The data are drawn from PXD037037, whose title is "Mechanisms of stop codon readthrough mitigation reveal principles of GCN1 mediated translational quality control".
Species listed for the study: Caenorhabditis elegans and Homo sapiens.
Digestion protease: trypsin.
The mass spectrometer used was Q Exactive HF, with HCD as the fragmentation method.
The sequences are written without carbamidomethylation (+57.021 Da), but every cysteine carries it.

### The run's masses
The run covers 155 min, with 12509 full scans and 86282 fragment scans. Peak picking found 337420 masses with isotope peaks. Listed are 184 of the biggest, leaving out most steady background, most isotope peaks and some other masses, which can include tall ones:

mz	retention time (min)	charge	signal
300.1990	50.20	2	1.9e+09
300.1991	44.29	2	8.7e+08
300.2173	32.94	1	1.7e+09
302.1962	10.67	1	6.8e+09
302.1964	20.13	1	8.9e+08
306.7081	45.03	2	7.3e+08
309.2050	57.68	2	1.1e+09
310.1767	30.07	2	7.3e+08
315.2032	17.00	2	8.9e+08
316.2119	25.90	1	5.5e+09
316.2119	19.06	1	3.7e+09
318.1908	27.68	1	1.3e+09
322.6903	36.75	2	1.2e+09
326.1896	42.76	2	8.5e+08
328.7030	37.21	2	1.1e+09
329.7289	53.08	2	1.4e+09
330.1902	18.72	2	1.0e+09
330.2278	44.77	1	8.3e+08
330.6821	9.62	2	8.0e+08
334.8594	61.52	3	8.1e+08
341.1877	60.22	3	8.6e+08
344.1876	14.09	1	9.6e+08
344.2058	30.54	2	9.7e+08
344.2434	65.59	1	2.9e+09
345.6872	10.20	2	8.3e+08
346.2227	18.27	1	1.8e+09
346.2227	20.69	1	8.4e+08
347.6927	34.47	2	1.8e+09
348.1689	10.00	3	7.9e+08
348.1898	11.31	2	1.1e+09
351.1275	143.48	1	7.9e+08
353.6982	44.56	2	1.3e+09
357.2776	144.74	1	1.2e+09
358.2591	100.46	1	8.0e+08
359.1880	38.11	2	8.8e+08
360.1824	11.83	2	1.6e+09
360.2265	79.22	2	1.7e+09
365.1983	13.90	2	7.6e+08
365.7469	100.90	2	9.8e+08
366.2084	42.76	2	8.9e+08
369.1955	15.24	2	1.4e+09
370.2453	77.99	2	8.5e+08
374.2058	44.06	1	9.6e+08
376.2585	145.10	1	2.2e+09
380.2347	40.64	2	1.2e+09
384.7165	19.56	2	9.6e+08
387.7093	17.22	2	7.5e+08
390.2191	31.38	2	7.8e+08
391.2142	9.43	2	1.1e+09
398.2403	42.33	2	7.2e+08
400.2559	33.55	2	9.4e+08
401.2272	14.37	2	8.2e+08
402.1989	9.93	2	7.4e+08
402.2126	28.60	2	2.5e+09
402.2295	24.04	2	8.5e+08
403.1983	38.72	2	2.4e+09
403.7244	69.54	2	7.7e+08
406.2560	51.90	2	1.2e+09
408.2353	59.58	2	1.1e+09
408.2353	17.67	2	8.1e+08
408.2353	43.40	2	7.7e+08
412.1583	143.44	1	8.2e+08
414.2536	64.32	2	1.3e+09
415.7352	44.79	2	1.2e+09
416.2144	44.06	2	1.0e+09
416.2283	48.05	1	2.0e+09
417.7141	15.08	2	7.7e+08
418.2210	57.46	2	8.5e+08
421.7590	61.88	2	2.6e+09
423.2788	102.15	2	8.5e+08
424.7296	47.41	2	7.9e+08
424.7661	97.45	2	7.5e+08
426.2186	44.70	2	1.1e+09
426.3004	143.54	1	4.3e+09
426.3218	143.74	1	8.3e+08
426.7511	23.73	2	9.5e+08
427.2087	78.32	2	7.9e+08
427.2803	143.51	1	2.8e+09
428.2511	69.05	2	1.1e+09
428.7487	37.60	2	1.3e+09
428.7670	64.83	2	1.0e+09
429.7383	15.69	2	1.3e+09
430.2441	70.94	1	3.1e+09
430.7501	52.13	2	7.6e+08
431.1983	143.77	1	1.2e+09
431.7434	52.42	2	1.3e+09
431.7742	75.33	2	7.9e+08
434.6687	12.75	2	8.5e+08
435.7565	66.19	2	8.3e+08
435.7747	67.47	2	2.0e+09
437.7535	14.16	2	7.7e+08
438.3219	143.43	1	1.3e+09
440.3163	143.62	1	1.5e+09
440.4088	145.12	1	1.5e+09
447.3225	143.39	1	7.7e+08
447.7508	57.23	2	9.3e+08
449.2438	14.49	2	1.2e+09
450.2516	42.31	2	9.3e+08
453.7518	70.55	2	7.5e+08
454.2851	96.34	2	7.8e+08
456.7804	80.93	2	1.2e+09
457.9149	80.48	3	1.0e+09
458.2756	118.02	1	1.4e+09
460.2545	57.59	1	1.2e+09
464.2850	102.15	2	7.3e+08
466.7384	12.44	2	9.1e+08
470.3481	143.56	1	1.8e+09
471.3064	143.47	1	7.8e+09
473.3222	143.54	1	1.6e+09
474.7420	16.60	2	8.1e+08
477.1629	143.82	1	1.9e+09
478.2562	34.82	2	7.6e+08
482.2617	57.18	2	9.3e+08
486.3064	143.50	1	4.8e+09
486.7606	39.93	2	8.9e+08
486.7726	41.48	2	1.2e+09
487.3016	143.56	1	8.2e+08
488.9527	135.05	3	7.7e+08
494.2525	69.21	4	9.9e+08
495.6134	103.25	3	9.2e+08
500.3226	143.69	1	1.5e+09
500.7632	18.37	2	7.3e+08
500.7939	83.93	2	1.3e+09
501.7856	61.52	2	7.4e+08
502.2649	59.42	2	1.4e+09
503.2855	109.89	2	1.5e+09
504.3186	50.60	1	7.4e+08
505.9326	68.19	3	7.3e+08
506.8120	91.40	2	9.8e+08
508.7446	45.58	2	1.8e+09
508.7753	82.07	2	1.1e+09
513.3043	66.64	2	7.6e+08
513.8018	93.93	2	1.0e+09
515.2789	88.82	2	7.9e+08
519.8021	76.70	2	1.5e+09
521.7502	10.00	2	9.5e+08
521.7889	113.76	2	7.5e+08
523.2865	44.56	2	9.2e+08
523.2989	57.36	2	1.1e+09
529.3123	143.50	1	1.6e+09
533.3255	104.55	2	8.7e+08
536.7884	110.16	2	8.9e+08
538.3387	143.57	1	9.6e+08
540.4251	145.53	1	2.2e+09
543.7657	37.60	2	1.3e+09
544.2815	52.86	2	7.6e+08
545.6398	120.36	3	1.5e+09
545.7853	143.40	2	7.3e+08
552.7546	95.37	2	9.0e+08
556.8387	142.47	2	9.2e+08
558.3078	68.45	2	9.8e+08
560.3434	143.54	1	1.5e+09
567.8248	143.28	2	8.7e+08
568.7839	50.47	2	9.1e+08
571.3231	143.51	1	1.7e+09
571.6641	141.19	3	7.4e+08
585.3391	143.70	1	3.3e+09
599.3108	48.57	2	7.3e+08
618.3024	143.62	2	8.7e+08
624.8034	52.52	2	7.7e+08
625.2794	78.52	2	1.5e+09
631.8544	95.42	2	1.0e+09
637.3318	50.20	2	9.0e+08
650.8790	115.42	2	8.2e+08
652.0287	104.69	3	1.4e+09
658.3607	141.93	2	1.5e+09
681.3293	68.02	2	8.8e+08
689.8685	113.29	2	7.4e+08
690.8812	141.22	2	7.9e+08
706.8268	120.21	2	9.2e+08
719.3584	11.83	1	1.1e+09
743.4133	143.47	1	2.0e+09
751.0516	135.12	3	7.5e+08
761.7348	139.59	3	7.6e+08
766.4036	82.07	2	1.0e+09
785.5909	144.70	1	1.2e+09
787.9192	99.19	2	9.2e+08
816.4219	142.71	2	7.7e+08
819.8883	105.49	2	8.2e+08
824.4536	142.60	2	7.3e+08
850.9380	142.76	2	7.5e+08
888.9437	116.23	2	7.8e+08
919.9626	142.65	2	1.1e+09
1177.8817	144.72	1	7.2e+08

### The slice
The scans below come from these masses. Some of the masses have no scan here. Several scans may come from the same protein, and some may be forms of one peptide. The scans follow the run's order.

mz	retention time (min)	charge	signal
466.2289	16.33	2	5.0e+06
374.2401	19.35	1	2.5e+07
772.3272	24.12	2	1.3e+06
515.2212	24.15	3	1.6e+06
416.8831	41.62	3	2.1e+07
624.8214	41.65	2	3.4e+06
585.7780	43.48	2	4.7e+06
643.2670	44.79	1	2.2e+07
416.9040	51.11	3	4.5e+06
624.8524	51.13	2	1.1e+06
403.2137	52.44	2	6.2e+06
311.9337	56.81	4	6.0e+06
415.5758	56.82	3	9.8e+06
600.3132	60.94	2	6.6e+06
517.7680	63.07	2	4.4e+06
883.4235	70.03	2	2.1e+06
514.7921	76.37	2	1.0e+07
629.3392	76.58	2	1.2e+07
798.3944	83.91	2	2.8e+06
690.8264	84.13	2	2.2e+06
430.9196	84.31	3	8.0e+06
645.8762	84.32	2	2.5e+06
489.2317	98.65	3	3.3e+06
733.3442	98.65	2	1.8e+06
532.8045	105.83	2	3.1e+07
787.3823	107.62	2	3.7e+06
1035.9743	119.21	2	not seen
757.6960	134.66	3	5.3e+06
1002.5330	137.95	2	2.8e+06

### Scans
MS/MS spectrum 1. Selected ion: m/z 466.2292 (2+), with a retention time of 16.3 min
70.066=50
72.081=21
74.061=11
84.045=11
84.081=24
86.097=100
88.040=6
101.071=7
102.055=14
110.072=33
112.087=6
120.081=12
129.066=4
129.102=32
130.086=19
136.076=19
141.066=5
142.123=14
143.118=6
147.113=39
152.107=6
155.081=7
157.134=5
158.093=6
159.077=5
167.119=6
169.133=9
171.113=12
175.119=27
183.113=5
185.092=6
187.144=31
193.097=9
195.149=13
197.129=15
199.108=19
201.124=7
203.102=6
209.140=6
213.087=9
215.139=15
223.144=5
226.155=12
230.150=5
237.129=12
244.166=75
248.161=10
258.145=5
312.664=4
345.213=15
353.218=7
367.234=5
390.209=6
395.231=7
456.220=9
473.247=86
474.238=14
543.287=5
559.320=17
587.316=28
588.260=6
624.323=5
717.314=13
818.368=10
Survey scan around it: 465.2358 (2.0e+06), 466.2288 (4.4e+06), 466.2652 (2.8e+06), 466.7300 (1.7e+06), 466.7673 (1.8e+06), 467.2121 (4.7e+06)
Proposed peptide: LTEDPSNR [fairly high]
Source protein: Glucose-methanol-choline oxidoreductase N-terminal domain-containing protein (chdh-1, Q18429)
Fragment ions:
70.066: imm(P)
74.061: imm(T)
84.045: imm(E-H2O)
86.097: imm(L/I)
88.040: imm(D)
102.055: imm(E)
112.087: imm(R-NH3)
158.093: y1-NH3
175.119: y1
187.144: a2
197.129: b2-H2O
215.139: b2
237.129: y4++
456.220: y4-NH3
473.247: y4
717.314: y6
818.368: y7

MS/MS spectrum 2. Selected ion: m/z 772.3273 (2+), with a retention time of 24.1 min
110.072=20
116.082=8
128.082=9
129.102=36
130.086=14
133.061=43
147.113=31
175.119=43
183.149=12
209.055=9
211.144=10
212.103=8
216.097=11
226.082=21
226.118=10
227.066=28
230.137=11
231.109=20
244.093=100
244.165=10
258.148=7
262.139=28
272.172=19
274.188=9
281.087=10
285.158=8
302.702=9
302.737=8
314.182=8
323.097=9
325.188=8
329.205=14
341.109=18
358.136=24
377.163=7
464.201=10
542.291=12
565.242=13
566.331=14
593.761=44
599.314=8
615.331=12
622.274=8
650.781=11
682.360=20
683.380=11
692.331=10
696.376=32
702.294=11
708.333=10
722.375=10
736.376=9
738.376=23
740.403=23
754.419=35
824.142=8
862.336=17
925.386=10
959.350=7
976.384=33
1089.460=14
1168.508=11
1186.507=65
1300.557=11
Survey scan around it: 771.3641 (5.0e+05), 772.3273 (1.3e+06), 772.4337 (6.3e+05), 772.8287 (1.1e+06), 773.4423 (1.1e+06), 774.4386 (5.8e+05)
Proposed peptide: DQNPINCHTSDDK [high]
Source protein: E3 ubiquitin-protein ligase hecd-1 (hecd-1, V6CLA2)
Fragment ions:
110.072: imm(H)
129.102: y1-H2O
130.086: y1-NH3
147.113: y1
183.149: internal PI-CO
211.144: internal PI
212.103: internal NP
216.097: a2
226.082: b2-H2O
227.066: b2-NH3
244.093: b2
262.139: y2
325.188: internal NPI
341.109: b3-NH3
358.136: b3
377.163: y3
464.201: y4
565.242: y5
593.761: y10++
622.274: internal PINCH
650.781: y11++
702.294: y6
862.336: y7
959.350: y8-NH3
976.384: y8
1089.460: y9
1168.508: y10-H2O
1186.507: y10
1300.557: y11

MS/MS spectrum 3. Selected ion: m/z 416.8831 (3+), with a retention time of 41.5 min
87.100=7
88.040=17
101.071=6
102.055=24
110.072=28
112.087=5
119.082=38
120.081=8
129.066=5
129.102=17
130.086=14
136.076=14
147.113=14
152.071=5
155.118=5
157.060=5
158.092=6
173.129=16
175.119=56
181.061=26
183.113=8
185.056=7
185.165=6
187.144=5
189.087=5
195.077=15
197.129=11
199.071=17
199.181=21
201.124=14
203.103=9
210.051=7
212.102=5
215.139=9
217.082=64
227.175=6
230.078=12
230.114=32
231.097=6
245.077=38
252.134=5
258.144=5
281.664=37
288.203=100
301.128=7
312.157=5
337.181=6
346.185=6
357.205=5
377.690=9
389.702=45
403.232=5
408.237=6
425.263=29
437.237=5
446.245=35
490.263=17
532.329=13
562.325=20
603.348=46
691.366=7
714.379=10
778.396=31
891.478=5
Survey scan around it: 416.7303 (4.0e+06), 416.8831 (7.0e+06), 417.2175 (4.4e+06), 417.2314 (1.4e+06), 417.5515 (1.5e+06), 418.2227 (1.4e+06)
Proposed peptide: DEILSEHHIR [high]
Source protein: Fatty acid-binding protein homolog 4 (lbp-4, Q23092)
Fragment ions:
88.040: a1
102.055: imm(E)
110.072: imm(H)
112.087: imm(R-NH3)
158.092: y1-NH3
173.129: internal LS-CO
175.119: y1
183.113: internal LS-H2O
199.181: internal IL-CO
201.124: internal LS
217.082: a2
227.175: internal IL
245.077: b2
281.664: y4++
288.203: y2
337.181: y5-H2O++
346.185: y5++
389.702: y6++
408.237: y3-NH3
425.263: y3
437.237: y7-H2O++
446.245: y7++
562.325: y4
691.366: y5
778.396: y6
891.478: y7

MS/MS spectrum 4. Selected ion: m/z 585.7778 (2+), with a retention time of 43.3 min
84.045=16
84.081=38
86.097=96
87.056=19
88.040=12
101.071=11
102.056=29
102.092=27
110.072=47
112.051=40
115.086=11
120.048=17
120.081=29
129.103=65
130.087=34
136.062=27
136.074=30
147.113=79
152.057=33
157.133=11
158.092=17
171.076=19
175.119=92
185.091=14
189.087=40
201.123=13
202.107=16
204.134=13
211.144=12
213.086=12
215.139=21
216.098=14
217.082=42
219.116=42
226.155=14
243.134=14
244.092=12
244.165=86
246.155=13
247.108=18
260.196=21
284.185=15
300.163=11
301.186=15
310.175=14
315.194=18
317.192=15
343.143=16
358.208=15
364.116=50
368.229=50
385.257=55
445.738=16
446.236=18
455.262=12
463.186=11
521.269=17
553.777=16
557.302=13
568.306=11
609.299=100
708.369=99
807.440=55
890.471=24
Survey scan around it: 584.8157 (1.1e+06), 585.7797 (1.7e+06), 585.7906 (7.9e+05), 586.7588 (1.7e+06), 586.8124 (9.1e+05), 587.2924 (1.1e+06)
Proposed peptide: SEM[+15.9949]VVYEAAR [high]
Source protein: Probable coatomer subunit gamma (copg-1, Q22498)
Fragment ions:
84.045: imm(E-H2O)
102.056: imm(E)
136.074: imm(Y)
158.092: y1-NH3
175.119: y1
189.087: a2
217.082: b2
246.155: y2
317.192: y3
364.116: b3
446.236: y4
463.186: b4
553.777: precursor-CH4SO++
609.299: y5
708.369: y6
807.440: y7
890.471: y8-CH4SO

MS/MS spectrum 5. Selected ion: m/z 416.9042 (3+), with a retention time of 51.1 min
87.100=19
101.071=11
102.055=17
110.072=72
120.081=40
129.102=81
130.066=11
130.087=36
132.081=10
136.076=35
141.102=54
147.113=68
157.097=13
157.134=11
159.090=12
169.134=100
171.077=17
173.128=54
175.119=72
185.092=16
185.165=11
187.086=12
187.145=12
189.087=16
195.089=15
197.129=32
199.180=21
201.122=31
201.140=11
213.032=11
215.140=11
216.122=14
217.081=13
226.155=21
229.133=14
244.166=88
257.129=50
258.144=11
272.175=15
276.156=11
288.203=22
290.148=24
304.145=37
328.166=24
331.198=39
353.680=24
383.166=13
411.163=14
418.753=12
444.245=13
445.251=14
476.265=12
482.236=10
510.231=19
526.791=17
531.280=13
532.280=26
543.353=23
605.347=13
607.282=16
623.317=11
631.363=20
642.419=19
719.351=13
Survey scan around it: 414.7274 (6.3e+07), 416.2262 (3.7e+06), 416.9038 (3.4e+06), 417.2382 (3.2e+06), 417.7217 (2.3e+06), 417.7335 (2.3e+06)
Proposed peptide: PVTDGHVLVSPK [high]
Source protein: Nitrilase and fragile histidine triad fusion protein NitFhit (nft-1, O76463)
Fragment ions:
110.072: imm(H)
129.102: y1-H2O
130.087: y1-NH3
147.113: y1
157.097: y3-H2O++
169.134: a2
197.129: b2
226.155: y2-H2O
244.166: y2
272.175: y5++
304.145: b6++
331.198: y3
353.680: b7++
411.163: internal TDGH
418.753: y8++
476.265: y9++
526.791: y10++
543.353: y5
607.282: b6
642.419: y6

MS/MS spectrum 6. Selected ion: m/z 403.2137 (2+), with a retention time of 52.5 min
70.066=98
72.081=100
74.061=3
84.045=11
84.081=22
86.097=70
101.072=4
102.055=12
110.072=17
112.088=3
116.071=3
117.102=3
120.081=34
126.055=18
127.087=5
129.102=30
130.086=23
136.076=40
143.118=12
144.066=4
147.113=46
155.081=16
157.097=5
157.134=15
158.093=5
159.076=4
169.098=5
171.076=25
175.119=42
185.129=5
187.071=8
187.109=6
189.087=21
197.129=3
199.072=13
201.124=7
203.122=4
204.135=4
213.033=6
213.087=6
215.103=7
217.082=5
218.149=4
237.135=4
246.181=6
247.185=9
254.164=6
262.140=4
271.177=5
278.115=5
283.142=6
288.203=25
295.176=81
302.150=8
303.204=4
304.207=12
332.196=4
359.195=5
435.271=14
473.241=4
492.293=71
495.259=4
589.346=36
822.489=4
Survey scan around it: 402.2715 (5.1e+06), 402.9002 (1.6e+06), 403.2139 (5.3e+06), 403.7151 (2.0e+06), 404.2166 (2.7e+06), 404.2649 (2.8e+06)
Proposed peptide: ESPGFLR [high]
Source protein: E3 ubiquitin-protein ligase hecd-1 (hecd-1, V6CLA2)
Fragment ions:
70.066: imm(P)
84.045: imm(E-H2O)
86.097: imm(L/I)
102.055: a1
112.088: imm(R-NH3)
120.081: imm(F)
127.087: internal PG-CO
155.081: internal PG
158.093: y1-NH3
175.119: y1
189.087: a2
199.072: b2-H2O
217.082: b2
271.177: y2-NH3
288.203: y2
295.176: y5++
302.150: internal PGF
435.271: y3
492.293: y4
589.346: y5

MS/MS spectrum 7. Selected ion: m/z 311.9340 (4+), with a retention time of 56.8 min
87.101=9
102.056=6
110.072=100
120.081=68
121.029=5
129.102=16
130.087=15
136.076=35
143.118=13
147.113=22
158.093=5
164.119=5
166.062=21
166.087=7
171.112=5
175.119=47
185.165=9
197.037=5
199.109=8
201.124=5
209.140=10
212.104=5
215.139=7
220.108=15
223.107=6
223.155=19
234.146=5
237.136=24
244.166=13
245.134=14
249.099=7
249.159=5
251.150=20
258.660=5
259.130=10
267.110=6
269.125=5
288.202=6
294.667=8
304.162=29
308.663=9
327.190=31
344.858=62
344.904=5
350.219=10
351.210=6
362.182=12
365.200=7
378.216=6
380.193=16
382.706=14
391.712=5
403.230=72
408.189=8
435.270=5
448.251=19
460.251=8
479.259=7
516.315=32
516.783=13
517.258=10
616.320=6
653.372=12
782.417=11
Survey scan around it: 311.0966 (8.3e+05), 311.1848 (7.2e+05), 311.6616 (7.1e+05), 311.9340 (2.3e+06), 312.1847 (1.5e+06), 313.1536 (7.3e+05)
Proposed peptide: IVHLEHIVER [high]
Source protein: ABC transporter domain-containing protein (pmp-4, O45730)
Fragment ions:
102.056: imm(E)
110.072: imm(H)
158.093: y1-NH3
175.119: y1
185.165: a2
209.140: internal VH-CO
223.155: internal HL-CO
237.136: internal VH
249.099: internal EH-H2O
251.150: internal HL
258.660: y4++
267.110: internal EH
304.162: y2
327.190: y5++
344.858: y8+++
350.219: b3
362.182: internal HLE-H2O
380.193: internal HLE
382.706: y6-H2O++
391.712: y6++
403.230: y3
448.251: y7++
479.259: internal VHLE
516.315: y4
516.783: y8++
653.372: y5
782.417: y6

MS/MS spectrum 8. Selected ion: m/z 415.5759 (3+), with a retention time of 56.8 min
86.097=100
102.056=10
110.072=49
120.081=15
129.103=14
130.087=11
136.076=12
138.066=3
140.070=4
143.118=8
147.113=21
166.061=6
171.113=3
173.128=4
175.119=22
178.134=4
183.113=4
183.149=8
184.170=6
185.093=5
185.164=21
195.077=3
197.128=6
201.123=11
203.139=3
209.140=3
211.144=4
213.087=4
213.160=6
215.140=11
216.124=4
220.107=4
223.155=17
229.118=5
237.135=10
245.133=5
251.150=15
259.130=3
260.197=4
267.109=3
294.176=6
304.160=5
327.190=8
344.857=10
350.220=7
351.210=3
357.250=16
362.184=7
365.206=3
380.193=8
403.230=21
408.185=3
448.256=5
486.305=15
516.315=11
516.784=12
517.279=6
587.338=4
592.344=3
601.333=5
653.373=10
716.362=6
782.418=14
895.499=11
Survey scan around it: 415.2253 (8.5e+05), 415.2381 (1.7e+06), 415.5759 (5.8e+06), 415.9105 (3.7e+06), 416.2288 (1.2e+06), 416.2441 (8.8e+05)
The same neutral mass as scan 7, in a different charge state and at about the same time. Recurring here: that scan's y3, y4, y5, y5++, y6, y7++, y8++ and y8+++.
Proposed peptide: IVHLEHIVER [high]
Source protein: ABC transporter domain-containing protein (pmp-4, O45730)
Fragment ions:
86.097: imm(L/I)
102.056: imm(E)
110.072: imm(H)
175.119: y1
185.164: a2
201.123: internal VE-CO
209.140: internal VH-CO
213.160: b2
223.155: internal HL-CO
229.118: internal VE
237.135: internal VH
251.150: internal HL
267.109: internal EH
304.160: y2
327.190: y5++
344.857: y8+++
350.220: b3
362.184: internal HLE-H2O
365.206: b6++
380.193: internal HLE
403.230: y3
448.256: y7++
516.315: y4
516.784: y8++
592.344: b5
653.373: y5
782.418: y6
895.499: y7

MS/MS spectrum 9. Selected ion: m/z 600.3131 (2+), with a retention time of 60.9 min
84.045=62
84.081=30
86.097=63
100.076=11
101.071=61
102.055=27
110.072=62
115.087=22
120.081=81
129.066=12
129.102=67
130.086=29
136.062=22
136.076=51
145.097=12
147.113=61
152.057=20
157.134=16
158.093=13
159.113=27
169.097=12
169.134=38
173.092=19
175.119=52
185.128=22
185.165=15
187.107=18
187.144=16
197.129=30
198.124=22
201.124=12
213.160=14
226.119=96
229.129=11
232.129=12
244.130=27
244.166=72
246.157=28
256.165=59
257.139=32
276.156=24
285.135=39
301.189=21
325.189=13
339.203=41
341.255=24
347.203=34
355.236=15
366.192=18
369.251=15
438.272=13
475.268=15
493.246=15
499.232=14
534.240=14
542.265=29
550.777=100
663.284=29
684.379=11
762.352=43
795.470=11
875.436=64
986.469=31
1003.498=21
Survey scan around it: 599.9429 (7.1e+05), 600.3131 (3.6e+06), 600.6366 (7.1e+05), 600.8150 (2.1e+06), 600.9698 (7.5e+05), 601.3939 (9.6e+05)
Proposed peptide: VPQLVEEEEK [high]
Source protein: Probable coatomer subunit gamma (copg-1, Q22498)
Fragment ions:
84.045: imm(E-H2O)
84.081: imm(K-NH3)
86.097: imm(L/I)
101.071: imm(Q)
102.055: imm(E)
129.102: y1-H2O
130.086: y1-NH3
147.113: y1
169.134: a2
197.129: b2
276.156: y2
325.189: b3
339.203: internal PQL
438.272: b4
493.246: y8-H2O++
534.240: y4
542.265: y9-NH3++
550.777: y9++
663.284: y5
762.352: y6
875.436: y7
986.469: y8-NH3
1003.498: y8

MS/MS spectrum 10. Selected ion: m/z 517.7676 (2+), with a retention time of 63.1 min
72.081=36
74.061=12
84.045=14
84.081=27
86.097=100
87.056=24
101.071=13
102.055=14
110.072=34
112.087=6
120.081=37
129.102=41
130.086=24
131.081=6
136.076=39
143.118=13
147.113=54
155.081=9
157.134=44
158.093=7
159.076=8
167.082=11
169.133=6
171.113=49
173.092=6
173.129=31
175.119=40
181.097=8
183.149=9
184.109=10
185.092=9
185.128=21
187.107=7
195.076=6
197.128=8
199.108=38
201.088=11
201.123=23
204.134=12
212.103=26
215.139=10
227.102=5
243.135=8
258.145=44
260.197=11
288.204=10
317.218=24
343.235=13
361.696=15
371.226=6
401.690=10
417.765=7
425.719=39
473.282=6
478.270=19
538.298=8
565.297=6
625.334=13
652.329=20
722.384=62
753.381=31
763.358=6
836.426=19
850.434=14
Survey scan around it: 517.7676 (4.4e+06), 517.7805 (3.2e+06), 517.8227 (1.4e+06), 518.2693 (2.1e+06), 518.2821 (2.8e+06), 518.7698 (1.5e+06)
Proposed peptide: TPNPSSYIR [high]
Source protein: Probable coatomer subunit gamma (copg-1, Q22498)
Fragment ions:
74.061: a1
86.097: imm(L/I)
87.056: imm(N)
112.087: imm(R-NH3)
136.076: imm(Y)
158.093: y1-NH3
171.113: a2
175.119: y1
181.097: b2-H2O
199.108: b2
288.204: y2
361.696: y6++
538.298: y4
625.334: y5
722.384: y6
836.426: y7
Apparently also in the isolation window: ALPTSSPSFK/2 at m/z 517.78, with y1 147.113, b2 185.128, y4 478.270, y5 565.297, y6 652.329, y7 753.381, y8 850.434

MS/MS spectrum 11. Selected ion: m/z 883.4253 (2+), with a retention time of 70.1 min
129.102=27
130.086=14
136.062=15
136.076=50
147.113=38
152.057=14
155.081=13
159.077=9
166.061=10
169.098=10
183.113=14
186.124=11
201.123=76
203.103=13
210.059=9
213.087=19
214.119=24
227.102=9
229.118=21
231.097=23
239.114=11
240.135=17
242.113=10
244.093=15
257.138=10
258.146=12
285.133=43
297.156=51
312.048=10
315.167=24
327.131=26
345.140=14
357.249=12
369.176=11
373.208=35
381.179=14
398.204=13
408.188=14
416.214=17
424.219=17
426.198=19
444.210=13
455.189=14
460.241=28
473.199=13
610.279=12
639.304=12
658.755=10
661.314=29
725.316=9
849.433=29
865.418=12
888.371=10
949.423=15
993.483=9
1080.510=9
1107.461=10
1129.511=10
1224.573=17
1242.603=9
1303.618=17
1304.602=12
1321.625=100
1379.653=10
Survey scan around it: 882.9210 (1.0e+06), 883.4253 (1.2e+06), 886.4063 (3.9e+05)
Proposed peptide: FHTHLLQYDGEGGYK selected as M+1 [high]
Source protein: ABC transporter domain-containing protein (pmp-4, O45730)
Fragment ions:
129.102: y1-H2O
130.086: y1-NH3
136.076: imm(Y)
147.113: y1
244.093: internal GEG
257.138: a2
285.133: b2
424.219: y4
610.279: y6
725.316: y7
888.371: y8
1129.511: y10
1224.573: y11-H2O
1242.603: y11
1379.653: y12

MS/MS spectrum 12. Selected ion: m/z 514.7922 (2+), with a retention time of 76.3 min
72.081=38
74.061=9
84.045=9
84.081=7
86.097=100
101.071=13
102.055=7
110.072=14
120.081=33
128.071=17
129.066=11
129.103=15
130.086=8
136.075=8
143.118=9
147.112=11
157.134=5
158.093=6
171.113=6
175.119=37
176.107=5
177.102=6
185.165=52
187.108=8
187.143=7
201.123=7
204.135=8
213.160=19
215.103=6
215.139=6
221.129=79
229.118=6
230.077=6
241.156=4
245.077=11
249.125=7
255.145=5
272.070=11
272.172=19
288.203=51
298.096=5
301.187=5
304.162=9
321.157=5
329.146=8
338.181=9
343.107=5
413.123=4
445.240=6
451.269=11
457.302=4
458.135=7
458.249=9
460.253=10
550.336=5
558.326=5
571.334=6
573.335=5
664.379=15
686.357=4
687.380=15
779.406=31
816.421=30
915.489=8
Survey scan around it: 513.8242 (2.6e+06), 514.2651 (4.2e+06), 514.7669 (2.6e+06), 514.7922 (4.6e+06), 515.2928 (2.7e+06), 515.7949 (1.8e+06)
Proposed peptide: IVENIGDLR [high]
Source protein: E3 ubiquitin-protein ligase hecd-1 (hecd-1, V6CLA2)
Fragment ions:
72.081: imm(V)
84.045: imm(E-H2O)
86.097: imm(L/I)
102.055: imm(E)
143.118: internal IG-CO
158.093: y1-NH3
171.113: internal IG
175.119: y1
185.165: a2
201.123: internal VE-CO
213.160: b2
229.118: internal VE
288.203: y2
458.249: y8++
460.253: y4
573.335: y5
687.380: y6
816.421: y7
915.489: y8

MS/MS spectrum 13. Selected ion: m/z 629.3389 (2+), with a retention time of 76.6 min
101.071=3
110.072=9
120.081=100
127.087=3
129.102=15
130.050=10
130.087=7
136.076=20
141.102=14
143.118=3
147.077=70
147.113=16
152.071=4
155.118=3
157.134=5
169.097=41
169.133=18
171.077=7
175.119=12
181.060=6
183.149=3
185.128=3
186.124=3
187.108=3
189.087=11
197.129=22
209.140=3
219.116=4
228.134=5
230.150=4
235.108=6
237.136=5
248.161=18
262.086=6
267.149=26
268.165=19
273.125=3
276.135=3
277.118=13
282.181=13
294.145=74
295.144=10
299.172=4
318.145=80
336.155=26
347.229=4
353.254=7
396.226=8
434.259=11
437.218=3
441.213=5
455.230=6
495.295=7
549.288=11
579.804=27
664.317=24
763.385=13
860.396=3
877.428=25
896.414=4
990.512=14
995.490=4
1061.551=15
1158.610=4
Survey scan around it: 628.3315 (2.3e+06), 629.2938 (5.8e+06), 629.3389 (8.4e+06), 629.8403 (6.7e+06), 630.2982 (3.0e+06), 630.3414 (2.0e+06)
Proposed peptide: APVLNVTSEEAK [high]
Source protein: Putative acid phosphatase 1 (acp-1, Q23534)
Fragment ions:
129.102: y1-H2O
130.087: y1-NH3
141.102: a2
147.113: y1
169.097: b2
268.165: b3
495.295: b5
664.317: y6
763.385: y7
860.396: y8-NH3
877.428: y8
990.512: y9

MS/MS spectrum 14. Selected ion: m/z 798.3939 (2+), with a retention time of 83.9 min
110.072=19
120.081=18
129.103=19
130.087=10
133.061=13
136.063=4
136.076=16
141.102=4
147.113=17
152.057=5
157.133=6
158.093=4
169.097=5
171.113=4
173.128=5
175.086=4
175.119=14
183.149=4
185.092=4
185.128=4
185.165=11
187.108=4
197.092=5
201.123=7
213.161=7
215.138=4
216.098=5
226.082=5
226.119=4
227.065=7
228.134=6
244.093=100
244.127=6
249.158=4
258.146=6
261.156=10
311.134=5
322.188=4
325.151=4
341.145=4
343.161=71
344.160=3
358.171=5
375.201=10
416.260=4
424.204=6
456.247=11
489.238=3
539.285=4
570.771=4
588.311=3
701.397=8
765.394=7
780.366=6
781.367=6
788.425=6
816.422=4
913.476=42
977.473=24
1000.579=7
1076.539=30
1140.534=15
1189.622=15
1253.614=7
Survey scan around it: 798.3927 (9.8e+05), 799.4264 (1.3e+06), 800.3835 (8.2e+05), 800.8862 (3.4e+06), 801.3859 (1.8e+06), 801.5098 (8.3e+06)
Proposed peptide: DQVIYPDTTIQM[+15.9949]R [high]
Source protein: ABC transporter domain-containing protein (pmp-4, O45730)
Fragment ions:
136.076: imm(Y)
158.093: y1-NH3
175.119: y1
185.165: internal VI-CO
213.161: internal VI
215.138: internal TI
216.098: a2
226.082: b2-H2O
227.065: b2-NH3
228.134: internal QV
244.093: b2
325.151: b3-H2O
343.161: b3
456.247: b4
489.238: y8++
570.771: y9++
701.397: y6-CH4SO
765.394: y6
816.422: y7-CH4SO
913.476: y8-CH4SO
977.473: y8
1076.539: y9-CH4SO
1140.534: y9
1189.622: y10-CH4SO
1253.614: y10

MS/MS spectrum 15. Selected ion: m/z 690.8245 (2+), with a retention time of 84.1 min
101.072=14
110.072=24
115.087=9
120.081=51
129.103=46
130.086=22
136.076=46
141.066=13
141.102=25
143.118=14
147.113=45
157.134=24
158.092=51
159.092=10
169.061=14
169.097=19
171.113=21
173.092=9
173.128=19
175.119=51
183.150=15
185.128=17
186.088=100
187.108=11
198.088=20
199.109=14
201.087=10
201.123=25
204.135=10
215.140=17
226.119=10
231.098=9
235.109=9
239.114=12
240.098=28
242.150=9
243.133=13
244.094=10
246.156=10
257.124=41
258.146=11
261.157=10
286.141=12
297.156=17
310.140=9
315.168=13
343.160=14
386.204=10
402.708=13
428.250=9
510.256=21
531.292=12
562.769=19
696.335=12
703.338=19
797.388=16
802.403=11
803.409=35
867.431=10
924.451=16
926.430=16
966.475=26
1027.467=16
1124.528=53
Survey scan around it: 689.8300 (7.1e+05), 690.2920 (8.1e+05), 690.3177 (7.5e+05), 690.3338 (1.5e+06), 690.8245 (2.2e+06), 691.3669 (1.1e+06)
Proposed peptide: NAAPTETWSFEK [high]
Source protein: WD_REPEATS_REGION domain-containing protein (CELE_Y39G10AR.9, Q95XR3)
Fragment ions:
120.081: imm(F)
129.103: y1-H2O
130.086: y1-NH3
141.102: internal AP-CO
147.113: y1
158.092: a2
159.092: imm(W)
169.061: b2-NH3
169.097: internal AP
171.113: internal PT-CO
186.088: b2
199.109: internal PT
231.098: internal TE
235.109: internal SF
239.114: b3-H2O
240.098: b3-NH3
257.124: b3
258.146: y2-H2O
510.256: y4
562.769: y9++
696.335: y5
797.388: y6
926.430: y7
1027.467: y8
1124.528: y9

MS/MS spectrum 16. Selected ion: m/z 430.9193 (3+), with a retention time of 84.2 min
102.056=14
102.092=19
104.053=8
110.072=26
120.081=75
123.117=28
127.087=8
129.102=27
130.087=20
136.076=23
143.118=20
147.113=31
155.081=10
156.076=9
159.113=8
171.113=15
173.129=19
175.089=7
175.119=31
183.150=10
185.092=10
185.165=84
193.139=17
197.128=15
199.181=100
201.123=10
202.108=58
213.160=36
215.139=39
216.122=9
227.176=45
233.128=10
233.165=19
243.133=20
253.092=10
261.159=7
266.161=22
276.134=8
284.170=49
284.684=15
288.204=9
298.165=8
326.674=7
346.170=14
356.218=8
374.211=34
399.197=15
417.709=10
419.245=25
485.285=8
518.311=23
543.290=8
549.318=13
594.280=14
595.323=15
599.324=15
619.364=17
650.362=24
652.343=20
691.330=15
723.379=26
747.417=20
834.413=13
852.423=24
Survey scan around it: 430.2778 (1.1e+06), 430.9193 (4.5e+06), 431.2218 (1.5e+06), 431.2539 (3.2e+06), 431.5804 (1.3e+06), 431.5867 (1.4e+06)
Proposed peptide: VLLIEAGPVDHK [high]
Source protein: Glucose-methanol-choline oxidoreductase N-terminal domain-containing protein (chdh-1, Q18429)
Fragment ions:
102.056: imm(E)
110.072: imm(H)
129.102: y1-H2O
130.087: y1-NH3
147.113: y1
185.165: a2
213.160: b2
266.161: y2-H2O
284.170: y2
298.165: y5++
326.674: y6++
356.218: internal LIE
399.197: y3
417.709: y8-H2O++
595.323: y5
652.343: y6
723.379: y7
834.413: y8-H2O
852.423: y8

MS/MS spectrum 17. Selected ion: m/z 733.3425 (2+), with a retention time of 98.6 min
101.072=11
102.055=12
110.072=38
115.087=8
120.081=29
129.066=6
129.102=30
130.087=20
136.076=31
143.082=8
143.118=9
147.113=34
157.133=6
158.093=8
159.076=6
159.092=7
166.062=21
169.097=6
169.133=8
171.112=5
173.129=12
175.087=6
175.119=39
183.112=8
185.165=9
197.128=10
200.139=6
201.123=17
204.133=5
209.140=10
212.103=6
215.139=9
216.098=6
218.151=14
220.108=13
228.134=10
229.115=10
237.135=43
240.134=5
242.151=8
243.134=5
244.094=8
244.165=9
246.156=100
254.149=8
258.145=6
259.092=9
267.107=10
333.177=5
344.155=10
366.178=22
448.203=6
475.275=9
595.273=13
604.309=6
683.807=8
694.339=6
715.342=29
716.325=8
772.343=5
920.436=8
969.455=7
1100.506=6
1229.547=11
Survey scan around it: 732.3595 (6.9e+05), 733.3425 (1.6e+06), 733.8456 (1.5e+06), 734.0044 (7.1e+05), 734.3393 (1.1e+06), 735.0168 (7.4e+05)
Proposed peptide: VHEMFQVFDDAK [high]
Source protein: ABC transporter domain-containing protein (pmp-4, O45730)
Fragment ions:
101.072: imm(Q)
102.055: imm(E)
110.072: imm(H)
120.081: imm(F)
129.102: y1-H2O
130.087: y1-NH3
147.113: y1
200.139: y2-H2O
201.123: y2-NH3
209.140: a2
218.151: y2
237.135: b2
333.177: y3
366.178: b3
448.203: y4
595.273: y5
683.807: y11++
694.339: y6
772.343: b6
1100.506: y9
1229.547: y10

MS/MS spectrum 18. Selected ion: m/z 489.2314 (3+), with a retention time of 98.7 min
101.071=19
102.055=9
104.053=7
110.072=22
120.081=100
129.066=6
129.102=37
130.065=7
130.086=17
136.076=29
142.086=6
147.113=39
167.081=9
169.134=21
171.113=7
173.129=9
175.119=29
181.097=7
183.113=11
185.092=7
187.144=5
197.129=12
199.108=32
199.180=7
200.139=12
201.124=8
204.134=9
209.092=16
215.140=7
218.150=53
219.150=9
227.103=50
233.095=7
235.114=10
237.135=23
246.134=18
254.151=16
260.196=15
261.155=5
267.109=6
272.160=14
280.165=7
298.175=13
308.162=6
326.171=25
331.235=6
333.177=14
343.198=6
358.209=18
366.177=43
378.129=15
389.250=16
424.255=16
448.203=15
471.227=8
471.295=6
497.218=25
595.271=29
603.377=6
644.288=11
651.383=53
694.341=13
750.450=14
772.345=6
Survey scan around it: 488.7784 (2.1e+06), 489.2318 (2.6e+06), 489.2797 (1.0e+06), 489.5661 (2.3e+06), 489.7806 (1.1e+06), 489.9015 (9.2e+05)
The same neutral mass as scan 17, in a different charge state and at about the same time. Recurring here: that scan's b3, b6, y1, y2, y3, y4, y5 and y6.
Proposed peptide: VHEMFQVFDDAK [high]
Source protein: ABC transporter domain-containing protein (pmp-4, O45730)
Fragment ions:
101.071: imm(Q)
102.055: imm(E)
104.053: imm(M)
110.072: imm(H)
120.081: imm(F)
129.102: y1-H2O
130.086: y1-NH3
147.113: y1
200.139: y2-H2O
201.124: y2-NH3
218.150: y2
237.135: b2
333.177: y3
366.177: b3
378.129: internal FDD
448.203: y4
497.218: b4
595.271: y5
644.288: b5
694.341: y6
772.345: b6

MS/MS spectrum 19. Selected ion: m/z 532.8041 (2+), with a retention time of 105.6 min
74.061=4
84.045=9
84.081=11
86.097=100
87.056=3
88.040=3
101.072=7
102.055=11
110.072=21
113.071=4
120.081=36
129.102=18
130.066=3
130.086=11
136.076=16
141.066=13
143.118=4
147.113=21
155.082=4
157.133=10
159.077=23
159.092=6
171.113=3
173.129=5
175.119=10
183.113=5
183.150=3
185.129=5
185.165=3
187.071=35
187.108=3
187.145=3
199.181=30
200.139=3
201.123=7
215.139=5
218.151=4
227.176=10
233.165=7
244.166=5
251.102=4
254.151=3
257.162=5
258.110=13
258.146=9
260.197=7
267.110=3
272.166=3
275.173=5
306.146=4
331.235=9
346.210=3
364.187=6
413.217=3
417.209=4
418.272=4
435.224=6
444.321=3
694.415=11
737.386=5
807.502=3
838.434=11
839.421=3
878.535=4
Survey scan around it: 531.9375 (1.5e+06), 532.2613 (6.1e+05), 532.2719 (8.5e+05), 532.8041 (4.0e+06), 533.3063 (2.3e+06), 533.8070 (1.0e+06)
Proposed peptide: GEALSYLALK [high]
Source protein: E3 ubiquitin-protein ligase hecd-1 (hecd-1, V6CLA2)
Fragment ions:
84.045: imm(E-H2O)
84.081: imm(K-NH3)
86.097: imm(L/I)
102.055: imm(E)
129.102: y1-H2O
130.086: y1-NH3
136.076: imm(Y)
147.113: y1
157.133: internal AL-CO
159.077: a2
173.129: internal LS-CO
183.113: internal LS-H2O
185.129: internal AL
187.071: b2
201.123: internal LS
251.102: internal SY
258.110: b3
260.197: y2
331.235: y3
364.187: internal LSY
435.224: internal ALSY
444.321: y4
694.415: y6
807.502: y7
878.535: y8

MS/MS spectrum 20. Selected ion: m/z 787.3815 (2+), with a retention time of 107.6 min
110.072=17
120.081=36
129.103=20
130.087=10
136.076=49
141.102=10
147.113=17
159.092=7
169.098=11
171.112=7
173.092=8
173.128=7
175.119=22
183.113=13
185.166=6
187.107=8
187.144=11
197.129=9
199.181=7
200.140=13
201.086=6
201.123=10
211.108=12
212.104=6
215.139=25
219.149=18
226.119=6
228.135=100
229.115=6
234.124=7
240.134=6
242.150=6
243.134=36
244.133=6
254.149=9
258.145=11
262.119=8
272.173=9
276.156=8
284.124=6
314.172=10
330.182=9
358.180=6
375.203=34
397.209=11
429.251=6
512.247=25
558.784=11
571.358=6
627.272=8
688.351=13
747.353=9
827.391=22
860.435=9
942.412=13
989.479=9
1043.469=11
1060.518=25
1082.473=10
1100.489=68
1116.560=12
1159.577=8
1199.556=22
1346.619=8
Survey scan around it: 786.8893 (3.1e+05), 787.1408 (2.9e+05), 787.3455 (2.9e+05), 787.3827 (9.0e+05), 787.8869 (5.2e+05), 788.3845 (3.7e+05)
Proposed peptide: LNFVGTDSIDSYSR [high]
Source protein: Glucose-methanol-choline oxidoreductase N-terminal domain-containing protein (chdh-1, Q18429)
Fragment ions:
120.081: imm(F)
136.076: imm(Y)
173.128: internal SI-CO
175.119: y1
183.113: internal SI-H2O
200.140: a2
201.123: internal SI
211.108: b2-NH3
228.135: b2
234.124: internal NF-CO
240.134: internal VGT-H2O
258.145: internal VGT
262.119: internal NF
358.180: b3-NH3
375.203: b3
512.247: y4
627.272: y5
827.391: y7
942.412: y8
1043.469: y9
1082.473: y10-H2O
1100.489: y10
1199.556: y11
1346.619: y12
Apparently also in the isolation window: LEATVAEINDELEK/2 at m/z 787.40, with y1 147.113, b2 243.134, y2 276.156, b3 314.172, y6 747.353, y7 860.435, y8 989.479, y9 1060.518

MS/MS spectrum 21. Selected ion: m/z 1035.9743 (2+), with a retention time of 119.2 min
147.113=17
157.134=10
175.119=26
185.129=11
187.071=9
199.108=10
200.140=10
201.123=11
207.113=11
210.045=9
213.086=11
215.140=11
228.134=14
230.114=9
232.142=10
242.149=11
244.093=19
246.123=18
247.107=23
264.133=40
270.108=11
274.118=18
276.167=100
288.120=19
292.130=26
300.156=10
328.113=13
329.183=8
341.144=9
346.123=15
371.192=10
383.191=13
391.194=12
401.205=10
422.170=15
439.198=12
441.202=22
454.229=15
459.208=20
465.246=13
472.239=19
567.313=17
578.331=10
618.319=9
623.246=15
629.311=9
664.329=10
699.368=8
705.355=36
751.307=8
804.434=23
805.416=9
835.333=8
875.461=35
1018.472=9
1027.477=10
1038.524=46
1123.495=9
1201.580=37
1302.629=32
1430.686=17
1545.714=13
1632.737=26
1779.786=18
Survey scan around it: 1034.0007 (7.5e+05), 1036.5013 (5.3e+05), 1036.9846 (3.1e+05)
Proposed peptide: QYFSDQTYYAVSNLDTR [high]
Source protein: ABC transporter domain-containing protein (pmp-4, O45730)
Fragment ions:
175.119: y1
200.140: internal NL-CO
228.134: internal NL
230.114: internal QT
244.093: internal DQ
264.133: a2
274.118: b2-H2O
276.167: y2
292.130: b2
391.194: y3
422.170: b3-NH3
439.198: b3
618.319: y5
623.246: b5-H2O
705.355: y6
751.307: b6-H2O
804.434: y7
875.461: y8
1027.477: precursor-NH3++
1038.524: y9
1201.580: y10
1302.629: y11
1430.686: y12
1545.714: y13
1632.737: y14

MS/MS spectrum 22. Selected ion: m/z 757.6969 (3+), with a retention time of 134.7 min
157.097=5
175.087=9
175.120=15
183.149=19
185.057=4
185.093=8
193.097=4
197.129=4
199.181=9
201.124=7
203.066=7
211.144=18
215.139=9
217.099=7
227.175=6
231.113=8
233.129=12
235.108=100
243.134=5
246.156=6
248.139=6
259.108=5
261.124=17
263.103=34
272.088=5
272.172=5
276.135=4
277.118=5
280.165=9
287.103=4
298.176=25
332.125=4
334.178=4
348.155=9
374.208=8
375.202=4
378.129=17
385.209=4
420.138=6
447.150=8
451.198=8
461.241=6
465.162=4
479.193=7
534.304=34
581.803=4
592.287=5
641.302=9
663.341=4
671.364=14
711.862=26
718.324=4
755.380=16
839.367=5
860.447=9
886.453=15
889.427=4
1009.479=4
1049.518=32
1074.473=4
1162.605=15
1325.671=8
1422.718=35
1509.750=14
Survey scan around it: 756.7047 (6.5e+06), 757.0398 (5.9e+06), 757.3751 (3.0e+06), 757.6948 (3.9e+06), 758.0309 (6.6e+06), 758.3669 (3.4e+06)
Proposed peptide: DFDSSPLSPYLYQSHPYVR [high]
Source protein: Uncharacterized protein (CELE_F40A3.6, O16266)
Fragment ions:
157.097: internal SP-CO
175.120: y1
183.149: internal PL-CO
185.057: internal DS-H2O
185.093: internal SP
201.124: internal LS
203.066: internal DS
211.144: internal PL
233.129: internal PY-CO
235.108: a2
261.124: internal PY
263.103: b2
280.165: internal SPL-H2O
298.176: internal SPL
348.155: internal SPY
374.208: internal PYL
378.129: b3
385.209: internal SSPL
447.150: b4-H2O
461.241: internal LSPY
465.162: b4
534.304: y4
581.803: y9++
663.341: y10++
671.364: y5
711.862: y11++
755.380: y12++
860.447: y14++
886.453: y7
1049.518: y8
1162.605: y9
1325.671: y10
1422.718: y11
1509.750: y12

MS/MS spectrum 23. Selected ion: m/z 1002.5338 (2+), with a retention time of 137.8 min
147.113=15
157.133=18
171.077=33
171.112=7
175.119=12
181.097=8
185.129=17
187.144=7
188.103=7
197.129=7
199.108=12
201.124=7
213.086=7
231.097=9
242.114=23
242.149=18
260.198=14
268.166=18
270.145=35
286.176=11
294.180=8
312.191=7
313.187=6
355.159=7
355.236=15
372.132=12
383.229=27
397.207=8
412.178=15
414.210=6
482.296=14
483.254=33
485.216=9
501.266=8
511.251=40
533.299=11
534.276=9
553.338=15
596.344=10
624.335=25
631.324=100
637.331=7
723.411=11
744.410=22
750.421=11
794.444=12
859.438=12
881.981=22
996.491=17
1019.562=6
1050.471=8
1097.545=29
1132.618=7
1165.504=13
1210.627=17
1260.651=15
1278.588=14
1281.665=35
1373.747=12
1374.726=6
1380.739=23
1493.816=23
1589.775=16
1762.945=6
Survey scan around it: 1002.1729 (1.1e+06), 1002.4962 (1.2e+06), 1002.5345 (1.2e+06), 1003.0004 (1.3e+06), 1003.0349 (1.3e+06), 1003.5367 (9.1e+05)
Proposed peptide: none found
Seems to contain ions of: AITEPTILDECDISADIK/2 at m/z 1002.50, with y1 147.113, b2 185.129, y2 260.198, b3 286.176, y9 1050.471, y10 1165.504, y11 1278.588, y14 1589.775

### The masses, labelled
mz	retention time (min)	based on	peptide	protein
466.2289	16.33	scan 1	LTEDPSNR	chdh-1
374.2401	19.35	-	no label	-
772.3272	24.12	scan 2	DQNPINCHTSDDK	hecd-1
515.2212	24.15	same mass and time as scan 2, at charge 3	DQNPINCHTSDDK	hecd-1
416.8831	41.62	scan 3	DEILSEHHIR	lbp-4
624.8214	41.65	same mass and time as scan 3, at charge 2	DEILSEHHIR	lbp-4
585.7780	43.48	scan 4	SEM[+15.9949]VVYEAAR	copg-1
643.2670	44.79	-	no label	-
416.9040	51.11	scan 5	PVTDGHVLVSPK	nft-1
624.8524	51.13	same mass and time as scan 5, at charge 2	PVTDGHVLVSPK	nft-1
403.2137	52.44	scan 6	ESPGFLR	hecd-1
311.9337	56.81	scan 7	IVHLEHIVER	pmp-4
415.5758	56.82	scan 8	IVHLEHIVER	pmp-4
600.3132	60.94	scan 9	VPQLVEEEEK	copg-1
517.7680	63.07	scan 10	TPNPSSYIR	copg-1
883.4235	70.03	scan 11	FHTHLLQYDGEGGYK selected as M+1	pmp-4
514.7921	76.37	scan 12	IVENIGDLR	hecd-1
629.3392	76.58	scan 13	APVLNVTSEEAK	acp-1
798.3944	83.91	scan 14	DQVIYPDTTIQM[+15.9949]R	pmp-4
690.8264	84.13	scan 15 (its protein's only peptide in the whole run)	NAAPTETWSFEK	WD_REPEATS_REGION domain-containing protein (Q95XR3) (rests on one peptide)
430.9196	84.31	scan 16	VLLIEAGPVDHK	chdh-1
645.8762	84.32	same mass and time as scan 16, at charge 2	VLLIEAGPVDHK	chdh-1
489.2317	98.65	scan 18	VHEMFQVFDDAK	pmp-4
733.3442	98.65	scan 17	VHEMFQVFDDAK	pmp-4
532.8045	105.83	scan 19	GEALSYLALK	hecd-1
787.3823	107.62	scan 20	LNFVGTDSIDSYSR	chdh-1
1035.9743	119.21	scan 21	QYFSDQTYYAVSNLDTR	pmp-4
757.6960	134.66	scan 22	DFDSSPLSPYLYQSHPYVR	Uncharacterized protein (O16266)
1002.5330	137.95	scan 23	no label	-

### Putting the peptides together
- Scans 1, 16 and 20: 3 peptides of Glucose-methanol-choline oxidoreductase N-terminal domain-containing protein (chdh-1, Q18429). These scans cover residues 56-75 and 276-289 of its 599 residues.
- Scans 2, 6, 12 and 19: 4 peptides of E3 ubiquitin-protein ligase hecd-1 (hecd-1, V6CLA2). These scans cover residues 532-540, 1074-1083, 1248-1260 and 2554-2560 of its 2648 residues.
- Scans 4, 9 and 10: 3 peptides of Probable coatomer subunit gamma (copg-1, Q22498). These scans cover residues 258-267, 461-469 and 589-598 of its 870 residues.
- Scans 7, 8, 11, 14, 17, 18 and 21: 5 peptides of ABC transporter domain-containing protein (pmp-4, O45730). These scans cover residues 175-191, 418-429, 549-561, 576-585 and 660-674 of its 734 residues.